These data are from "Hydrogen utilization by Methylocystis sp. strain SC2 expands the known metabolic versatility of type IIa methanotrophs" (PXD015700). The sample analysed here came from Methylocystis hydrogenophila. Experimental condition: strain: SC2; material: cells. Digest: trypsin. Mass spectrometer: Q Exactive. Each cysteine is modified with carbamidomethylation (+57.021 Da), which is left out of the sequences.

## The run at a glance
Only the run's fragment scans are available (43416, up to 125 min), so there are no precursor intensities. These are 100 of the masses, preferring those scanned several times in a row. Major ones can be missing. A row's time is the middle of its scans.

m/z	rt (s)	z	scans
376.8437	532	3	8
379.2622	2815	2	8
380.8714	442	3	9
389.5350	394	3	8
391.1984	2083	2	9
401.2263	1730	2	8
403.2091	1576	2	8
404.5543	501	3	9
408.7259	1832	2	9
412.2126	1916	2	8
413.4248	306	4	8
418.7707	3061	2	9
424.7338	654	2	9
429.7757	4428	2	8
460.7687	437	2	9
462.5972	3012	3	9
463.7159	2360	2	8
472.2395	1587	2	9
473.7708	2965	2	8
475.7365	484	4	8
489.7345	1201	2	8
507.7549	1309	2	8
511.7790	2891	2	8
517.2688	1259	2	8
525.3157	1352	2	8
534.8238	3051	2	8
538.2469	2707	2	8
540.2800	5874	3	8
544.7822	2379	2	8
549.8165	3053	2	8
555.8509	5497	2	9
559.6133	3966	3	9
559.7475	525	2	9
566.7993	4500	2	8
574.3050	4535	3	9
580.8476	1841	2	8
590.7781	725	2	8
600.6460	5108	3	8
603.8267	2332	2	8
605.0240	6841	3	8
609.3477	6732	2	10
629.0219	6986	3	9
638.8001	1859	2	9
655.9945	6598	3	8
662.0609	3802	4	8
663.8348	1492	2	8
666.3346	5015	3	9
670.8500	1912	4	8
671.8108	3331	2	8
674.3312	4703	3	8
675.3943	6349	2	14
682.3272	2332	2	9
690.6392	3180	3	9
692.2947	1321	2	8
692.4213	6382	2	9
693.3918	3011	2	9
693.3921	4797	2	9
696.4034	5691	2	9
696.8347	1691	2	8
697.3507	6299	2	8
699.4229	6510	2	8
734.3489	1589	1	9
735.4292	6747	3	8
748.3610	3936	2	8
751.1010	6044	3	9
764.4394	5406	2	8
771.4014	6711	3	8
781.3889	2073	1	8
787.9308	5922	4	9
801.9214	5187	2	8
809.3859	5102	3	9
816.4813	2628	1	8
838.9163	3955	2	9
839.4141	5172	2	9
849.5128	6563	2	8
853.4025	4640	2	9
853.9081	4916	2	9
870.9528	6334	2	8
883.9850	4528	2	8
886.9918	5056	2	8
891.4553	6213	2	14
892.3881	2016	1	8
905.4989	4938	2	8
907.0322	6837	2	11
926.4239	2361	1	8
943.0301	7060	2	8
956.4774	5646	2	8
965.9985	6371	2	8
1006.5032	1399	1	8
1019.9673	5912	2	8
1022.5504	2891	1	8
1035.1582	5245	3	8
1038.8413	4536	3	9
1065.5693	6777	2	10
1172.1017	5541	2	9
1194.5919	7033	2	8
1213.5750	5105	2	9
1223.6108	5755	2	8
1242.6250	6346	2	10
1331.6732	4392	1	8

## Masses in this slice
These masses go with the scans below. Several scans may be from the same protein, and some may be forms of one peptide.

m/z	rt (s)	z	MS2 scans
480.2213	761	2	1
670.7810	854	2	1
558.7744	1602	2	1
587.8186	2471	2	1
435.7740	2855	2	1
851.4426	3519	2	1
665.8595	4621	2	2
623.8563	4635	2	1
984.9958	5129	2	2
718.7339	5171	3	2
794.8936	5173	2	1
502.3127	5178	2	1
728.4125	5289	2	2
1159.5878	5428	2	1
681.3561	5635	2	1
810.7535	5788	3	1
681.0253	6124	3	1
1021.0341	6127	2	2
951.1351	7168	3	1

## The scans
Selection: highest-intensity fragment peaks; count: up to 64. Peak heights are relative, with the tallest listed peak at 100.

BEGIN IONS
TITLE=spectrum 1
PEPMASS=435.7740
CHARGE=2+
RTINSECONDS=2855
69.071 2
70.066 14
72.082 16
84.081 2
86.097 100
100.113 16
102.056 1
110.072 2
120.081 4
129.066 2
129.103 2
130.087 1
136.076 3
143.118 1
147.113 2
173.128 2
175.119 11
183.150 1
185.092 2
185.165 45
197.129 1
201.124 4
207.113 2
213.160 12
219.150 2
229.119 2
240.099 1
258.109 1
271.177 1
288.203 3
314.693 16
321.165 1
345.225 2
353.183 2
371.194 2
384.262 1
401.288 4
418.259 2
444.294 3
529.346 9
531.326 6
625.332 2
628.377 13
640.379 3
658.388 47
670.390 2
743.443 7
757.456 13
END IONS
Identified fragments: {"72.082": "V immonium", "86.097": "L/I immonium", "102.056": "E immonium", "175.119": "y_1", "185.165": "a_2", "201.124": "internal VE-CO", "213.160": "b_2", "229.119": "internal VE", "240.099": "internal EQ-H2O", "258.109": "internal EQ", "271.177": "y_2-NH3", "288.203": "y_2", "353.183": "internal EQL-H2O", "371.194": "internal EQL", "384.262": "y_3-NH3", "401.288": "y_3", "529.346": "y_4", "640.379": "y_5-H2O", "658.388": "y_5", "757.456": "y_6"}
Assignment: IVEQLIR, confident
From: LysR family transcriptional regulator (EHO51_01440, A0A3G8MB57, Methylocystis rosea)

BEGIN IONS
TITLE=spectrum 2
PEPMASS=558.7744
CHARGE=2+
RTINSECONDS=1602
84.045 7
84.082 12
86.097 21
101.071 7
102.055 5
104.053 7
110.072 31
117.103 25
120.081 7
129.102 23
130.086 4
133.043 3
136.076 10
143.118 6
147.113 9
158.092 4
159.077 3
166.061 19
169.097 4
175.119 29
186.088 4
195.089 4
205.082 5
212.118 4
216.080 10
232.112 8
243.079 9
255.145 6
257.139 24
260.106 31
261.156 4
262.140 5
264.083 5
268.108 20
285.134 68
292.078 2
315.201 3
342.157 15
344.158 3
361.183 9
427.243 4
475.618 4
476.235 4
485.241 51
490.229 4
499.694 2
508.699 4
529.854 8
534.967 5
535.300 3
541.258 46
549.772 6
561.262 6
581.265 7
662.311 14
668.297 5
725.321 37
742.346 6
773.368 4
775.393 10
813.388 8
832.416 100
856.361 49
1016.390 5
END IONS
Identified fragments: {"84.045": "E-H2O immonium", "86.097": "L/I immonium", "102.055": "E immonium", "110.072": "H immonium", "120.081": "F immonium", "158.092": "y_1-NH3", "175.119": "y_1", "195.089": "internal HG", "257.139": "a_2", "285.134": "b_2", "342.157": "b_3", "344.158": "y_3-NH3", "361.183": "y_3", "476.235": "y_9-H2O++", "485.241": "y_9++", "490.229": "y_4", "549.772": "parent-H2O++", "561.262": "y_5", "662.311": "y_6", "775.393": "y_7", "813.388": "b_8", "832.416": "y_8"}
Assignment: FHGLTAEGER, confident
From: LysR family transcriptional regulator (EHO51_01440, A0A3G8MB57, Methylocystis rosea)

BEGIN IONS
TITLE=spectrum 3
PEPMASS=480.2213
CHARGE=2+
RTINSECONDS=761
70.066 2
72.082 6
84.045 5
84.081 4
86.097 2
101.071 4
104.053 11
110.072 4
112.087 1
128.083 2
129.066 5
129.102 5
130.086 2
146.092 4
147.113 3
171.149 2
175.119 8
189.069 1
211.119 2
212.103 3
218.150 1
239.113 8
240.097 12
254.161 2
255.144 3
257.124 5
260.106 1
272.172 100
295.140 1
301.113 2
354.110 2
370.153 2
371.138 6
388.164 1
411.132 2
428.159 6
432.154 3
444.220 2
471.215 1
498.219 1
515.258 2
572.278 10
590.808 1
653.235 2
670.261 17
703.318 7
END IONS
Identified fragments: {"70.066": "P immonium", "84.045": "Q-NH3 immonium", "101.071": "a_1", "104.053": "M immonium", "112.087": "R-NH3 immonium", "129.066": "internal GA", "175.119": "y_1", "189.069": "internal MG", "239.113": "b_2-H2O", "240.097": "b_2-NH3", "254.161": "y_2-H2O", "255.144": "y_2-NH3", "257.124": "b_2", "260.106": "internal QM", "272.172": "y_2", "301.113": "internal GAGD", "370.153": "b_3-H2O", "371.138": "b_3-NH3", "388.164": "b_3", "428.159": "b_4-NH3", "444.220": "y_4", "471.215": "parent-H2O++", "515.258": "y_5", "572.278": "y_6", "670.261": "b_7-H2O", "703.318": "y_7"}
Assignment: QQMGAGDPR, confident
From: Cell division protein FtsZ (ftsZ, A0ABX6EKB3, Methylocystis rosea)

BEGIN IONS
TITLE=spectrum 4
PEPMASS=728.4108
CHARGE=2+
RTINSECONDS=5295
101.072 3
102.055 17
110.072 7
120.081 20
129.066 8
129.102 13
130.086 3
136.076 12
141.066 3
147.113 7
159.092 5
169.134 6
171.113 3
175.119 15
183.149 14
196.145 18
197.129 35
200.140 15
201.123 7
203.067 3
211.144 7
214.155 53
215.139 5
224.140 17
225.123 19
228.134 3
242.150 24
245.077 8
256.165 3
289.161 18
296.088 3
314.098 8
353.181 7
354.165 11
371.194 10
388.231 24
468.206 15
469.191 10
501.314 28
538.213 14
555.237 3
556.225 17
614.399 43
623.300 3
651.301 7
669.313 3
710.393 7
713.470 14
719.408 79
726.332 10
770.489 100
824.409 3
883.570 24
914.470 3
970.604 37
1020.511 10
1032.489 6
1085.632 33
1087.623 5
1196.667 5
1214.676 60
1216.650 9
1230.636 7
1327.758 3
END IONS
Identified fragments: {"101.072": "a_1", "102.055": "E immonium", "171.113": "internal LG", "175.119": "y_1", "201.123": "internal SL", "203.067": "internal DS", "214.155": "a_2", "224.140": "b_2-H2O", "225.123": "b_2-NH3", "242.150": "b_2", "245.077": "internal ED", "289.161": "y_2", "353.181": "b_3-H2O", "354.165": "b_3-NH3", "371.194": "b_3", "388.231": "y_3", "468.206": "b_4-H2O", "469.191": "b_4-NH3", "501.314": "y_4", "555.237": "b_5-H2O", "556.225": "b_5-NH3", "614.399": "y_5", "669.313": "b_6-NH3", "713.470": "y_6", "719.408": "parent-H2O++", "726.332": "b_7-NH3", "770.489": "y_7", "824.409": "b_8-H2O", "883.570": "y_8", "970.604": "y_9", "1085.632": "y_10", "1196.667": "y_11-H2O", "1214.676": "y_11", "1327.758": "y_12"}
Assignment: QLEDSLGVLLVNR, confident
From: LysR family transcriptional regulator (EHO51_01440, A0A3G8MB57, Methylocystis rosea)

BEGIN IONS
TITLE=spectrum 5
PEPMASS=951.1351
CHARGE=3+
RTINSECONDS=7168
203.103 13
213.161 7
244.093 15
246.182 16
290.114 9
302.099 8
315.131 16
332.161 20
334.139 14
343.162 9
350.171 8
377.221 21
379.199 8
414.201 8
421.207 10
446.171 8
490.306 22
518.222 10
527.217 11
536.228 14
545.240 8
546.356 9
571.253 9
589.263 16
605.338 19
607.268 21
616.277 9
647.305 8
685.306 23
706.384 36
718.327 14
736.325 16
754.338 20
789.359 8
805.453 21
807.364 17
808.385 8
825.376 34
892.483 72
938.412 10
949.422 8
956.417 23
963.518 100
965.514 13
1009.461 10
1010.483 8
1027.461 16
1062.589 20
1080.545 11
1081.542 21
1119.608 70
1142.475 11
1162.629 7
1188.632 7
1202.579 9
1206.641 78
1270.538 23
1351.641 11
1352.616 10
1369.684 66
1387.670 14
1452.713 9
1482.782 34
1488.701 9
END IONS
Identified fragments: {"203.103": "b_2", "213.161": "internal VL", "244.093": "internal DQ", "246.182": "y_2", "315.131": "internal ADQ", "332.161": "b_3-H2O", "334.139": "internal FAD", "343.162": "internal DQV", "350.171": "b_3", "377.221": "y_3", "414.201": "internal ADQV", "421.207": "b_4", "446.171": "internal MADQ", "490.306": "y_4", "518.222": "b_5-H2O", "536.228": "b_5", "589.263": "b_6-H2O", "605.338": "y_5", "607.268": "b_6", "706.384": "y_6", "736.325": "b_7-H2O", "754.338": "b_7", "805.453": "y_7", "807.364": "b_8-H2O", "825.376": "b_8", "892.483": "y_8", "938.412": "b_9-H2O", "956.417": "b_9", "963.518": "y_9", "1027.461": "b_10", "1062.589": "y_10", "1119.608": "y_11", "1142.475": "b_11", "1188.632": "y_12-H2O", "1206.641": "y_12", "1270.538": "b_12", "1369.684": "y_13", "1482.782": "y_14"}
Assignment: TTFADAFAMADQVLYSGVASVTDLMVK, confident
From: Cell division protein FtsZ (ftsZ, A0ABX6EKB3, Methylocystis rosea)

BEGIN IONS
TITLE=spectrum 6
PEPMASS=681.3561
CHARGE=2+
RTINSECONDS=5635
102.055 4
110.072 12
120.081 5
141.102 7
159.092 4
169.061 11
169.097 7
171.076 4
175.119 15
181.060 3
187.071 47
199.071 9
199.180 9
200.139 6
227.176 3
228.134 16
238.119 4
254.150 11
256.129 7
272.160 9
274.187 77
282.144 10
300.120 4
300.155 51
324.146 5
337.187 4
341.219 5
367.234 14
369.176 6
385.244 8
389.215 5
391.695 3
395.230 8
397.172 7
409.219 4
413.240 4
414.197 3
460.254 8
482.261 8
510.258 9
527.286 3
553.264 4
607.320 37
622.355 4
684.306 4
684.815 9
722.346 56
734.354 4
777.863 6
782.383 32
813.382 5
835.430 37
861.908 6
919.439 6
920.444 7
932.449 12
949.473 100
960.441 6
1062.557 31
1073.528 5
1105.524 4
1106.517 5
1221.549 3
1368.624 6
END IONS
Identified fragments: {"102.055": "a_1", "120.081": "F immonium", "169.061": "b_2-H2O", "175.119": "y_1", "187.071": "b_2", "199.180": "internal LI-CO", "200.139": "internal IN-CO", "227.176": "internal LI", "228.134": "internal IN", "272.160": "a_3", "274.187": "y_2", "282.144": "b_3-H2O", "300.155": "b_3", "341.219": "internal LIN", "385.244": "a_4", "389.215": "y_3", "395.230": "b_4-H2O", "413.240": "b_4", "460.254": "y_4", "510.258": "b_5-NH3", "527.286": "b_5", "607.320": "y_5", "622.355": "b_6-H2O", "722.346": "y_6", "835.430": "y_7", "932.449": "y_8-NH3", "949.473": "y_8", "1062.557": "y_9"}
Assignment: EGLINLDFADVR, confident
From: Cell division protein FtsZ (ftsZ, A0ABX6EKB3, Methylocystis rosea)

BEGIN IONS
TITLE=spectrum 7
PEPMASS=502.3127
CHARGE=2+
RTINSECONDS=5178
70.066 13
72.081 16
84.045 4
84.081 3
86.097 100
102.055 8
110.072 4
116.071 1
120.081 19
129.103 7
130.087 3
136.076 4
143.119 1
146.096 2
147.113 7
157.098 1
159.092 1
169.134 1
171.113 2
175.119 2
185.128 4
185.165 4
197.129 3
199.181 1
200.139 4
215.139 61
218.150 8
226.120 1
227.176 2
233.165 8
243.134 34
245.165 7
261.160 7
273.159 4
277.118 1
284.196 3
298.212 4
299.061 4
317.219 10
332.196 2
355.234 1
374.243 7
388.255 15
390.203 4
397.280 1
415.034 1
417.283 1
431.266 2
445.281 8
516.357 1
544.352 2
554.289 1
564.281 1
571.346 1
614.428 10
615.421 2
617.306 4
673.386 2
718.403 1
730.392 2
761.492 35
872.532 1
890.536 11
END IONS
Identified fragments: {"72.081": "V immonium", "84.045": "E-H2O immonium", "84.081": "K-NH3 immonium", "86.097": "L/I immonium", "102.055": "E immonium", "120.081": "F immonium", "129.103": "y_1-H2O", "130.087": "y_1-NH3", "143.119": "internal AV-CO", "147.113": "y_1", "171.113": "internal AV", "185.128": "internal IA", "199.181": "internal LI-CO", "200.139": "y_2-H2O", "215.139": "a_2", "218.150": "y_2", "227.176": "internal LI", "233.165": "internal FL-CO", "243.134": "b_2", "261.160": "internal FL", "277.118": "internal EF", "284.196": "internal IAV", "298.212": "internal LIA", "317.219": "y_3", "355.234": "internal IAVA", "374.243": "internal FLI", "388.255": "y_4", "390.203": "b_3", "397.280": "internal LIAV", "445.281": "internal FLIA", "614.428": "y_6", "761.492": "y_7", "872.532": "y_8-H2O", "890.536": "y_8"}
Assignment: LEFLIAVAK, confident
From: LysR family transcriptional regulator (EHO51_01440, A0A3G8MB57, Methylocystis rosea)

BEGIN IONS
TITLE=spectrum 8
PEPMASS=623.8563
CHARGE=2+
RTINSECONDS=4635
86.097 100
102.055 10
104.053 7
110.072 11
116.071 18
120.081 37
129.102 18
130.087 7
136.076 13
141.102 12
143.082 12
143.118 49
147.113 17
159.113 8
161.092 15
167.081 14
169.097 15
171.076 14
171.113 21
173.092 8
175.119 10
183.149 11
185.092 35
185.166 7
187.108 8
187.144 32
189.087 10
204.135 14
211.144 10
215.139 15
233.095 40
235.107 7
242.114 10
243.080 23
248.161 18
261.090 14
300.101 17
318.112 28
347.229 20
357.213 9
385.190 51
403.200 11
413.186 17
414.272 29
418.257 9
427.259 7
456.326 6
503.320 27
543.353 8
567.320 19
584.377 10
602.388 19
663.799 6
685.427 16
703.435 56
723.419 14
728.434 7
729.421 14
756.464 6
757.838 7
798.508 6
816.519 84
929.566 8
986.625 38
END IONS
Identified fragments: {"86.097": "L/I immonium", "102.055": "a_1", "104.053": "M immonium", "129.102": "y_1-H2O", "130.087": "y_1-NH3", "143.118": "internal GI-CO", "147.113": "y_1", "171.113": "internal GI", "187.144": "internal LT-CO", "215.139": "internal LT", "233.095": "a_2", "243.080": "b_2-H2O", "248.161": "y_2", "261.090": "b_2", "300.101": "b_3-H2O", "318.112": "b_3", "347.229": "y_3", "357.213": "internal TVGV", "413.186": "b_4-H2O", "503.320": "y_5", "584.377": "y_6-H2O", "602.388": "y_6", "685.427": "y_7-H2O", "703.435": "y_7", "798.508": "y_8-H2O", "816.519": "y_8", "986.625": "y_10"}
Assignment: EMGILTVGVVTK, confident
From: Cell division protein FtsZ (ftsZ, A0ABX6EKB3, Methylocystis rosea)

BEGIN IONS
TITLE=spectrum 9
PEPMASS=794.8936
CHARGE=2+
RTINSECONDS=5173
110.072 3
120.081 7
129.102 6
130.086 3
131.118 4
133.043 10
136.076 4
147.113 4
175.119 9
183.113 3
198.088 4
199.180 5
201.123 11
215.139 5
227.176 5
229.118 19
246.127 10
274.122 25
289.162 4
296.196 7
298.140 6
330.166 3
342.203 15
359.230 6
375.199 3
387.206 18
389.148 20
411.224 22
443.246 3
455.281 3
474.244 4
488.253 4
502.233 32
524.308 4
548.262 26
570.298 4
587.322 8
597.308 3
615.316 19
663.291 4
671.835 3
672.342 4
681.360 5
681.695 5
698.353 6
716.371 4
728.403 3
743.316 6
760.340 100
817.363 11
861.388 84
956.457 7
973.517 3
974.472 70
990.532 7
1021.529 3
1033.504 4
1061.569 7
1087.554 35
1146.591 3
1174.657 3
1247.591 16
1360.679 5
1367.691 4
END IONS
Identified fragments: {"133.043": "C(cam) immonium", "175.119": "y_1", "199.180": "internal LL-CO", "201.123": "a_2", "215.139": "internal LT", "227.176": "internal LL", "229.118": "b_2", "246.127": "internal LC-CO", "274.122": "internal LC", "289.162": "y_2", "342.203": "b_3", "387.206": "internal LCL", "389.148": "internal DLC", "488.253": "internal CLLT", "502.233": "b_4", "548.262": "y_4", "587.322": "a_5", "597.308": "b_5-H2O", "615.316": "b_5", "663.291": "y_5", "671.835": "y_11-H2O++", "672.342": "y_11-H2O++ iso1", "728.403": "b_6", "743.316": "y_6-NH3", "760.340": "y_6", "861.388": "y_7", "956.457": "y_8-H2O", "974.472": "y_8", "1087.554": "y_9", "1247.591": "y_10", "1360.679": "y_11"}
Assignment: IDLCLLTPDMQNR, confident
From: LysR family transcriptional regulator (EHO51_01440, A0A3G8MB57, Methylocystis rosea)

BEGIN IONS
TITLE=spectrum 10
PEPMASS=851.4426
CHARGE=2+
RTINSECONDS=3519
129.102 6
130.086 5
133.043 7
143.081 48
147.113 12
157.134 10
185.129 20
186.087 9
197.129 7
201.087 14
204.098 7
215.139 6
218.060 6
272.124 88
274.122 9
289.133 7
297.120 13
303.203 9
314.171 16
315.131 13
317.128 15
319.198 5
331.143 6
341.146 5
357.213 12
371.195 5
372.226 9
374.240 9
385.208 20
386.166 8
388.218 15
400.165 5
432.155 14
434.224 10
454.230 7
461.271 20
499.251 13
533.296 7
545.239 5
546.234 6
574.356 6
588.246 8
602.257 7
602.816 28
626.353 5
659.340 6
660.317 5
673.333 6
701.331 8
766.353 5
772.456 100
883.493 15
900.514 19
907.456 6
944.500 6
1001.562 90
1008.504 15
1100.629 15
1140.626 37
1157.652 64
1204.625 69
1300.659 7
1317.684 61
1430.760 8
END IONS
Identified fragments: {"129.102": "y_1-H2O", "130.086": "y_1-NH3", "133.043": "C(cam) immonium", "143.081": "b_2", "147.113": "y_1", "197.129": "internal TL-H2O", "201.087": "internal AE", "215.139": "internal TL", "218.060": "internal CG", "272.124": "b_3", "274.122": "internal IC", "303.203": "y_3", "317.128": "internal CGV", "331.143": "internal ICG", "357.213": "y_4-NH3", "374.240": "y_4", "385.208": "b_4", "461.271": "y_5", "545.239": "b_5", "574.356": "y_6", "602.257": "b_6", "659.340": "y_13++", "673.333": "a_7", "701.331": "b_7", "772.456": "y_8", "883.493": "y_9-NH3", "900.514": "y_9", "1001.562": "y_10", "1100.629": "y_11", "1140.626": "y_12-NH3", "1157.652": "y_12", "1300.659": "y_13-NH3", "1317.684": "y_13", "1430.760": "y_14"}
Assignment: AAEICGVTQPTLSAGVK, confident
From: LysR family transcriptional regulator (EHO51_01440, A0A3G8MB57, Methylocystis rosea)
Likely interfering peptide: LAEGQPVTM[Oxidation]QVVDTAK, 2+, precursor 851.94. Ions: b_2 185.129, b_3 314.171, y_3 319.198, b_4 371.195, y_4 434.224, b_5 499.251, y_5 533.296, y_8 907.456, y_9 1008.504, y_11 1204.625

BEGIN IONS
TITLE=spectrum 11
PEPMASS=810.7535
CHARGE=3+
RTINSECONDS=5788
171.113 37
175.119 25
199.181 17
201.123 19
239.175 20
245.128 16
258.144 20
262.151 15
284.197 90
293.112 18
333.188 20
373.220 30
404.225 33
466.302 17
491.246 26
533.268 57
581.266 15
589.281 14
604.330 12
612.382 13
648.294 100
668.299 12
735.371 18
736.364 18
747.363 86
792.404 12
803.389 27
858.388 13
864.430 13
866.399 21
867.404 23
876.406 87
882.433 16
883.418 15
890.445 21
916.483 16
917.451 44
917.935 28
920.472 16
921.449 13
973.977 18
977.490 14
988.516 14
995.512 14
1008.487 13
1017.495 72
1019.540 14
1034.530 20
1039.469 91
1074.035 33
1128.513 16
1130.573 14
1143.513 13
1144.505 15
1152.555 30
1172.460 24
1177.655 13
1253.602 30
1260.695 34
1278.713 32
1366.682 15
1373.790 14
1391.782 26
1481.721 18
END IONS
Identified fragments: {"171.113": "b_2", "175.119": "y_1", "201.123": "internal IS", "245.128": "y_2-NH3", "262.151": "y_2", "284.197": "b_3", "293.112": "internal YE", "333.188": "y_3", "404.225": "y_4", "466.302": "b_5-H2O", "533.268": "y_5", "648.294": "y_6", "747.363": "y_7", "858.388": "y_8-H2O", "876.406": "y_8", "973.977": "y_18++", "1008.487": "y_19-H2O++", "1017.495": "y_19++", "1039.469": "y_9", "1074.035": "y_20++", "1130.573": "y_21++", "1152.555": "y_10", "1177.655": "b_12", "1253.602": "y_11", "1260.695": "b_13-H2O", "1278.713": "b_13", "1366.682": "y_12", "1373.790": "b_14-H2O", "1391.782": "b_14", "1481.721": "y_13"}
Assignment: GLLISITGGHDLTLYEVDEAASR, confident
From: Cell division protein FtsZ (ftsZ, A0ABX6EKB3, Methylocystis rosea)

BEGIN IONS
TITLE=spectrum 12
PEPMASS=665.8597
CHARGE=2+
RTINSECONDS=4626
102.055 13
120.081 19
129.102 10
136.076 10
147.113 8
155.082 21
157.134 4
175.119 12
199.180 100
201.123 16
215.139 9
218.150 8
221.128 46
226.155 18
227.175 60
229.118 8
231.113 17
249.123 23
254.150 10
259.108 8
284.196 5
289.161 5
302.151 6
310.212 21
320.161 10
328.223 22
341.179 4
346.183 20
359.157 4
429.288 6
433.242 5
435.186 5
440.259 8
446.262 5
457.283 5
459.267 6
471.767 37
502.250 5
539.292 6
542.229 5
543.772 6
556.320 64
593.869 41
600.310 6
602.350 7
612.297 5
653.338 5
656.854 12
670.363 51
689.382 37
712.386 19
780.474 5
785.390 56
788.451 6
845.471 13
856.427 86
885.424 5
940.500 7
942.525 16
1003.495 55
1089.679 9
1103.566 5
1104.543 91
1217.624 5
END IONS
Identified fragments: {"120.081": "F immonium", "175.119": "y_1", "199.180": "a_2", "215.139": "internal LT", "221.128": "internal TF-CO", "227.175": "b_2", "231.113": "internal TF-H2O", "249.123": "internal TF", "289.161": "y_2", "302.151": "internal TFA-H2O", "310.212": "b_3-H2O", "320.161": "internal TFA", "328.223": "b_3", "346.183": "y_3", "433.242": "internal LTFA", "435.186": "internal TFAD", "457.283": "b_4-H2O", "459.267": "y_4", "502.250": "y_9++", "539.292": "y_5-NH3", "543.772": "y_10-H2O++", "556.320": "y_5", "600.310": "y_11-H2O++", "653.338": "y_6-NH3", "656.854": "parent-H2O++", "670.363": "y_6", "785.390": "y_7", "856.427": "y_8", "1003.495": "y_9", "1104.543": "y_10", "1217.624": "y_11"}
Assignment: LLTFADNPLGNR, confident
From: LysR family transcriptional regulator (EHO51_01440, A0A3G8MB57, Methylocystis rosea)

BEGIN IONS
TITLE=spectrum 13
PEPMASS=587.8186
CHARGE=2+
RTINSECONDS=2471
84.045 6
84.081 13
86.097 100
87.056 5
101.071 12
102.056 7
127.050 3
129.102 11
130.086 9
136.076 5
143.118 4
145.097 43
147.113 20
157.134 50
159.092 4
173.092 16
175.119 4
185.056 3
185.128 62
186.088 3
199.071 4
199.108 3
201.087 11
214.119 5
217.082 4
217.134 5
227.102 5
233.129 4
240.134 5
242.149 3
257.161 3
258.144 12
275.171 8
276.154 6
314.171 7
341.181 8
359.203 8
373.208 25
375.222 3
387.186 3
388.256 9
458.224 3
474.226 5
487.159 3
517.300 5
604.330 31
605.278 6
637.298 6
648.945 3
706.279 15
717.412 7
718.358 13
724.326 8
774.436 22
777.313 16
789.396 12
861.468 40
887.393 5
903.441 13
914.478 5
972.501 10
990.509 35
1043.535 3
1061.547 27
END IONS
Identified fragments: {"84.045": "E-H2O immonium", "84.081": "K-NH3 immonium", "86.097": "L/I immonium", "101.071": "Q immonium", "102.056": "E immonium", "129.102": "y_1-H2O", "130.086": "y_1-NH3", "147.113": "y_1", "157.134": "a_2", "173.092": "internal AE-CO", "185.128": "b_2", "199.071": "internal ES-H2O", "201.087": "internal AE", "217.082": "internal ES", "242.149": "internal LQ", "257.161": "y_2-H2O", "258.144": "y_2-NH3", "275.171": "y_2", "314.171": "b_3", "387.186": "internal ESGI", "388.256": "y_3", "458.224": "b_5", "517.300": "y_4", "604.330": "y_5", "717.412": "y_6", "774.436": "y_7", "861.468": "y_8", "972.501": "y_9-H2O", "990.509": "y_9", "1043.535": "y_10-H2O", "1061.547": "y_10"}
Assignment: IAESGISELQK, confident
From: Cell division protein FtsZ (ftsZ, A0ABX6EKB3, Methylocystis rosea)

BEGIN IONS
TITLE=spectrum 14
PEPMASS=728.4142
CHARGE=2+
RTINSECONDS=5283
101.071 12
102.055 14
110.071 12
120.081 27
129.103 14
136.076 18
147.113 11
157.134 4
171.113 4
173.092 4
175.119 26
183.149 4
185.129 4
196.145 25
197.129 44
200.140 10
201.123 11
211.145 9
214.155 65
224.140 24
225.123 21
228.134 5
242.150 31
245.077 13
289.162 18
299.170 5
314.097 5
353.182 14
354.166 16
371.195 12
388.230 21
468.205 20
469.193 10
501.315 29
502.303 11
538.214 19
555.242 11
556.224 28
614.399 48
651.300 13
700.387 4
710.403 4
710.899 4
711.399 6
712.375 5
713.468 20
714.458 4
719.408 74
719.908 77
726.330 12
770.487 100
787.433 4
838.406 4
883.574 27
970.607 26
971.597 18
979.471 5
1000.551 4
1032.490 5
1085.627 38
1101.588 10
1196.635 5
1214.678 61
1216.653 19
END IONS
Same precursor as scan 4 and at about the same time. Shared peaks include that scan's y_4, y_5, y_6, y_7, y_8, y_9, y_10 and y_11.
Identified fragments: {"101.071": "a_1", "102.055": "E immonium", "171.113": "internal LG", "175.119": "y_1", "201.123": "internal SL", "214.155": "a_2", "224.140": "b_2-H2O", "225.123": "b_2-NH3", "242.150": "b_2", "245.077": "internal ED", "289.162": "y_2", "353.182": "b_3-H2O", "354.166": "b_3-NH3", "371.195": "b_3", "388.230": "y_3", "468.205": "b_4-H2O", "469.193": "b_4-NH3", "501.315": "y_4", "555.242": "b_5-H2O", "556.224": "b_5-NH3", "614.399": "y_5", "713.468": "y_6", "719.408": "parent-H2O++", "719.908": "parent-H2O++ iso1", "726.330": "b_7-NH3", "770.487": "y_7", "883.574": "y_8", "970.607": "y_9", "1085.627": "y_10", "1214.678": "y_11"}
Assignment: QLEDSLGVLLVNR, confident
From: LysR family transcriptional regulator (EHO51_01440, A0A3G8MB57, Methylocystis rosea)

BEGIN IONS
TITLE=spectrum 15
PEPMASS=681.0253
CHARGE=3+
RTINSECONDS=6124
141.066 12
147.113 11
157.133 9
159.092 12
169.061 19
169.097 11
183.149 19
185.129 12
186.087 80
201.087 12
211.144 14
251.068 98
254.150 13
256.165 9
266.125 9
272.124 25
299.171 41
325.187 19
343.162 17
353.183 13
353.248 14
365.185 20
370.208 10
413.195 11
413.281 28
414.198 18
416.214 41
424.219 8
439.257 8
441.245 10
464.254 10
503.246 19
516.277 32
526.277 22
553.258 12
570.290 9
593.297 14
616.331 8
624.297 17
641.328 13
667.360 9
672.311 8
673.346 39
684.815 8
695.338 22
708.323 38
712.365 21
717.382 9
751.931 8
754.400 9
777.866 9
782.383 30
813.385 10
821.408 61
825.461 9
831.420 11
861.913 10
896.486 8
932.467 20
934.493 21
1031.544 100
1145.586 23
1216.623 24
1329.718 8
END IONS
Identified fragments: {"147.113": "y_1", "157.133": "internal LA-CO", "169.061": "b_2-NH3", "183.149": "internal PL-CO", "185.129": "internal LA", "186.087": "b_2", "201.087": "internal AE", "211.144": "internal PL", "256.165": "internal LAA", "272.124": "internal AAE", "299.171": "b_3", "325.187": "internal NPL", "343.162": "internal AAEA", "353.183": "b_4-NH3", "365.185": "y_3", "370.208": "b_4", "424.219": "b_5-NH3", "439.257": "internal PLLD", "441.245": "b_5", "464.254": "y_4", "516.277": "y_9++", "553.258": "b_6-NH3", "570.290": "b_6", "593.297": "y_5", "624.297": "b_7-NH3", "641.328": "b_7", "695.338": "b_8-NH3", "708.323": "y_6", "712.365": "b_8", "821.408": "y_7", "896.486": "b_10", "934.493": "y_8", "1031.544": "y_9", "1145.586": "y_10", "1216.623": "y_11", "1329.718": "y_12"}
Assignment: ANLAAEAAIANPLLDEVSMK, confident
From: Cell division protein FtsZ (ftsZ, A0ABX6EKB3, Methylocystis rosea)

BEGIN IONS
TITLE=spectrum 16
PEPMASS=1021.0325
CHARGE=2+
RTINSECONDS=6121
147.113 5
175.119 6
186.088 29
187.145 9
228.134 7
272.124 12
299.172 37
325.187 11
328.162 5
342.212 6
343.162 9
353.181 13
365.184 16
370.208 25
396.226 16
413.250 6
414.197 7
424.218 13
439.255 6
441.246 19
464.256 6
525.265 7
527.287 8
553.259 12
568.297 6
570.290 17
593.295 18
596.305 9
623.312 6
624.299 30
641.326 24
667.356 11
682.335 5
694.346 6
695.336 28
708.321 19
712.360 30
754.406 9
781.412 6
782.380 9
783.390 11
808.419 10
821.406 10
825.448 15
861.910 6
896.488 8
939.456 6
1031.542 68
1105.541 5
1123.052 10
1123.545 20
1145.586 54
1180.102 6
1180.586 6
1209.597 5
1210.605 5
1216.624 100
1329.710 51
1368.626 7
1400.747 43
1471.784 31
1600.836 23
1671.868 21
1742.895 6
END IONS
The same neutral mass as scan 15, in a different charge state and at about the same time. Recurring here: scan 15's y_4, y_5, y_6, y_7, y_9, y_10, y_11 and y_12.
Identified fragments: {"147.113": "y_1", "186.088": "b_2", "228.134": "internal NL", "272.124": "internal AAE", "299.172": "b_3", "325.187": "internal NPL", "342.212": "a_4", "343.162": "internal AAEA", "353.181": "b_4-NH3", "365.184": "y_3", "370.208": "b_4", "396.226": "internal IANP", "413.250": "a_5", "424.218": "b_5-NH3", "439.255": "internal PLLD", "441.246": "b_5", "464.256": "y_4", "553.259": "b_6-NH3", "568.297": "internal PLLDE", "570.290": "b_6", "593.295": "y_5", "623.312": "b_7-H2O", "624.299": "b_7-NH3", "641.326": "b_7", "694.346": "b_8-H2O", "695.336": "b_8-NH3", "708.321": "y_6", "712.360": "b_8", "808.419": "b_9-NH3", "821.406": "y_7", "825.448": "b_9", "896.488": "b_10", "1031.542": "y_9", "1145.586": "y_10", "1216.624": "y_11", "1329.710": "y_12", "1400.747": "y_13", "1471.784": "y_14", "1600.836": "y_15", "1671.868": "y_16", "1742.895": "y_17"}
Assignment: ANLAAEAAIANPLLDEVSMK, confident
From: Cell division protein FtsZ (ftsZ, A0ABX6EKB3, Methylocystis rosea)

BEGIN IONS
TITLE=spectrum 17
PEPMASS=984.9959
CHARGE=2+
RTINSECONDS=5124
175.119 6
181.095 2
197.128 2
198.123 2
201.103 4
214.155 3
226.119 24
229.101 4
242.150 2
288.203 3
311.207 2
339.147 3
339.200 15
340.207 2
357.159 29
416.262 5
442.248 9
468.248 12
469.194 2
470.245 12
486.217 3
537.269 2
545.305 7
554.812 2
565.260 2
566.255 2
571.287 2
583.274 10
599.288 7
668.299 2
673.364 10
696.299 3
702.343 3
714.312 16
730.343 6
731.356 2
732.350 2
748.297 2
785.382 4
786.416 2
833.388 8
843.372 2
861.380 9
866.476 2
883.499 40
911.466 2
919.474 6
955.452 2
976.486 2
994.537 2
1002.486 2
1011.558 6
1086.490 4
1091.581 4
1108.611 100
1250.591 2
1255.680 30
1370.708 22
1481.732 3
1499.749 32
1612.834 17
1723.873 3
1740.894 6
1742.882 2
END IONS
Identified fragments: {"175.119": "y_1", "198.123": "internal PQ-CO", "201.103": "a_2", "214.155": "internal QI-CO", "226.119": "internal PQ", "229.101": "b_2", "242.150": "internal QI", "288.203": "y_2", "339.147": "b_3-H2O", "357.159": "b_3", "416.262": "y_3", "442.248": "a_4", "468.248": "internal PQIE", "470.245": "b_4", "486.217": "internal QIED", "545.305": "y_4", "554.812": "y_9++", "571.287": "a_5", "583.274": "internal PQIED", "599.288": "b_5", "673.364": "y_5", "696.299": "b_6-H2O", "714.312": "b_6", "730.343": "internal PQIEDF", "833.388": "a_7", "843.372": "b_7-H2O", "861.380": "b_7", "866.476": "y_7-NH3", "883.499": "y_7", "919.474": "y_15++", "976.486": "parent-NH3++", "994.537": "y_8-NH3", "1011.558": "y_8", "1086.490": "b_9", "1091.581": "y_9-NH3", "1108.611": "y_9", "1255.680": "y_10", "1370.708": "y_11", "1481.732": "y_12-H2O", "1499.749": "y_12", "1612.834": "y_13", "1723.873": "y_14-NH3", "1740.894": "y_14"}
Assignment: MPQIEDFPQPIQEQLR, confident
From: Cell division protein FtsZ (ftsZ, A0ABX6EKB3, Methylocystis rosea)

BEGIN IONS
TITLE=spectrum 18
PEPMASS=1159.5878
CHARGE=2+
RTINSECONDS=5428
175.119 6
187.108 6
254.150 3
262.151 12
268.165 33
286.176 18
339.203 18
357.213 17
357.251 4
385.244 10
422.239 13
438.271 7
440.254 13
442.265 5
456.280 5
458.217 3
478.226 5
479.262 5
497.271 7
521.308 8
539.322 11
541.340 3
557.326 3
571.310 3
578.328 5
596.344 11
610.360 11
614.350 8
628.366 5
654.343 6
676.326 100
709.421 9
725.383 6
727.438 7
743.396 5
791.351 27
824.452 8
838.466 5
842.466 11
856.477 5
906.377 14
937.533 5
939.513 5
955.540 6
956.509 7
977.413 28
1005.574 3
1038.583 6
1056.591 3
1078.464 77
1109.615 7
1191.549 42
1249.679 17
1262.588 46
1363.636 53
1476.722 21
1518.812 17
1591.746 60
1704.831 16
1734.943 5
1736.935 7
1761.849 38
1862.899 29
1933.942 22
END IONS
Identified fragments: {"175.119": "y_1", "187.108": "b_2", "262.151": "y_2", "268.165": "b_3-H2O", "286.176": "b_3", "357.213": "internal SVVA", "357.251": "a_4", "385.244": "b_4", "438.271": "b_5-H2O", "456.280": "b_5", "478.226": "y_4", "539.322": "b_6-H2O", "557.326": "b_6", "596.344": "b_7-H2O", "614.350": "b_7", "676.326": "y_6", "709.421": "b_8-H2O", "727.438": "b_8", "791.351": "y_7", "824.452": "b_9-H2O", "842.466": "b_9", "906.377": "y_8", "937.533": "b_10-H2O", "955.540": "b_10", "977.413": "y_9", "1038.583": "b_11-H2O", "1056.591": "b_11", "1078.464": "y_10", "1109.615": "b_12-H2O", "1191.549": "y_11", "1262.588": "y_12", "1363.636": "y_13", "1476.722": "y_14", "1591.746": "y_15", "1704.831": "y_16", "1761.849": "y_17", "1862.899": "y_18", "1933.942": "y_19"}
Assignment: VSVVATGIDLTAITADDPTSESR, confident
From: Cell division protein FtsZ (ftsZ, A0ABX6EKB3, Methylocystis rosea)

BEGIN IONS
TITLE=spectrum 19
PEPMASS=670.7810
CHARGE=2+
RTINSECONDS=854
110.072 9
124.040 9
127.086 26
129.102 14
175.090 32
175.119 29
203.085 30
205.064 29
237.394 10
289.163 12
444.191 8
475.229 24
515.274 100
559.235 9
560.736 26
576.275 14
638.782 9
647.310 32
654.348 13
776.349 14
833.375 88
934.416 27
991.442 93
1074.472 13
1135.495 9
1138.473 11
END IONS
Identified fragments: {"175.090": "a_2", "175.119": "y_1", "203.085": "b_2", "205.064": "internal M[Oxidation]G", "289.163": "y_2", "444.191": "b_5-CH4SO", "475.229": "y_4", "560.736": "y_11-H2O++", "576.275": "y_5", "638.782": "parent-CH4SO++", "647.310": "y_6", "776.349": "y_7", "833.375": "y_8", "934.416": "y_9", "991.442": "y_10", "1138.473": "y_11"}
Assignment: AMM[Oxidation]GTGEATGENR, confident
From: Cell division protein FtsZ (ftsZ, A0ABX6EKB3, Methylocystis rosea)

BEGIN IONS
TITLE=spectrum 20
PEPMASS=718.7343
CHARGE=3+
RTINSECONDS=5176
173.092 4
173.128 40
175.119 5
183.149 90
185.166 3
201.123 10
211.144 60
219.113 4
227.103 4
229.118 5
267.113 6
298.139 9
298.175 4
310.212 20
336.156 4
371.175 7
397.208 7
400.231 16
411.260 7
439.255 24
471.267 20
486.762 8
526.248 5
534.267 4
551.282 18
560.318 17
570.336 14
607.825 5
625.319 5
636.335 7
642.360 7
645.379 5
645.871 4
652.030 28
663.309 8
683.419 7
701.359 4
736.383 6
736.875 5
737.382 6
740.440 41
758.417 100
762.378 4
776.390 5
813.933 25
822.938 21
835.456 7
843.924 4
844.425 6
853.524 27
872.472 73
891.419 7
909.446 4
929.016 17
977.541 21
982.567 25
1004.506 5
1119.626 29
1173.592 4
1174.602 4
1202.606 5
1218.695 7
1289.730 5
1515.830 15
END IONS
Identified fragments: {"173.128": "a_2", "175.119": "y_1", "183.149": "internal IP-CO", "201.123": "b_2", "211.144": "internal IP", "227.103": "internal EP", "229.118": "internal VE", "298.139": "internal PEA", "298.175": "b_3", "310.212": "internal PIV", "397.208": "internal PEAV", "400.231": "y_3", "411.260": "b_4", "439.255": "internal PIVE", "471.267": "y_4", "534.267": "internal PEAVH", "560.318": "y_10++", "570.336": "y_5", "652.030": "y_18+++", "663.309": "internal PEAVHE", "683.419": "y_6", "740.440": "y_7", "758.417": "y_14++", "813.933": "y_15-H2O++", "822.938": "y_15++", "853.524": "y_8", "872.472": "y_16++", "929.016": "y_17++", "977.541": "y_18++", "982.567": "y_9", "1119.626": "y_10", "1218.695": "y_11", "1289.730": "y_12", "1515.830": "y_14"}
Assignment: SIPIVEPEAVHEIGLVAPQR, confident
From: LysR family transcriptional regulator (EHO51_01440, A0A3G8MB57, Methylocystis rosea)

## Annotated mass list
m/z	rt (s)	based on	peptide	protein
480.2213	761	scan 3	QQMGAGDPR	ftsZ
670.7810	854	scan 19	AMM[Oxidation]GTGEATGENR	ftsZ
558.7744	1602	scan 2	FHGLTAEGER	LysR family transcriptional regulator (A0A3G8MB57)
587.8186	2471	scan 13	IAESGISELQK	ftsZ
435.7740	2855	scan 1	IVEQLIR	LysR family transcriptional regulator (A0A3G8MB57)
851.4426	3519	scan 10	AAEICGVTQPTLSAGVK	LysR family transcriptional regulator (A0A3G8MB57)
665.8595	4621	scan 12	LLTFADNPLGNR	LysR family transcriptional regulator (A0A3G8MB57)
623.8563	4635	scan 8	EMGILTVGVVTK	ftsZ
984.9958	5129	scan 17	MPQIEDFPQPIQEQLR	ftsZ
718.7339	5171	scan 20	SIPIVEPEAVHEIGLVAPQR	LysR family transcriptional regulator (A0A3G8MB57)
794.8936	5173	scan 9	IDLCLLTPDMQNR	LysR family transcriptional regulator (A0A3G8MB57)
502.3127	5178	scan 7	LEFLIAVAK	LysR family transcriptional regulator (A0A3G8MB57)
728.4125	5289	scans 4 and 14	QLEDSLGVLLVNR	LysR family transcriptional regulator (A0A3G8MB57)
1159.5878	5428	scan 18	VSVVATGIDLTAITADDPTSESR	ftsZ
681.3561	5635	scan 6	EGLINLDFADVR	ftsZ
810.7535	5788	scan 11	GLLISITGGHDLTLYEVDEAASR	ftsZ
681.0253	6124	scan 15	ANLAAEAAIANPLLDEVSMK	ftsZ
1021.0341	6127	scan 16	ANLAAEAAIANPLLDEVSMK	ftsZ
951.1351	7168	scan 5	TTFADAFAMADQVLYSGVASVTDLMVK	ftsZ

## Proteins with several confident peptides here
- Scans 1, 2, 4, 7, 9, 10, 12, 14 and 20: 8 peptides of LysR family transcriptional regulator (EHO51_01440, A0A3G8MB57, Methylocystis rosea). These scans cover residues 5-13, 20-49, 53-62, 166-177, 188-200, 202-208 and 255-274 of its 299 residues.
- Scans 3, 5, 6, 8, 11, 13, 15, 16, 17, 18 and 19: 10 peptides of Cell division protein FtsZ (ftsZ, A0ABX6EKB3, Methylocystis rosea). These scans cover residues 126-137, 149-159, 180-218, 227-259, 263-285, 312-334 and 426-450 of its 544 residues.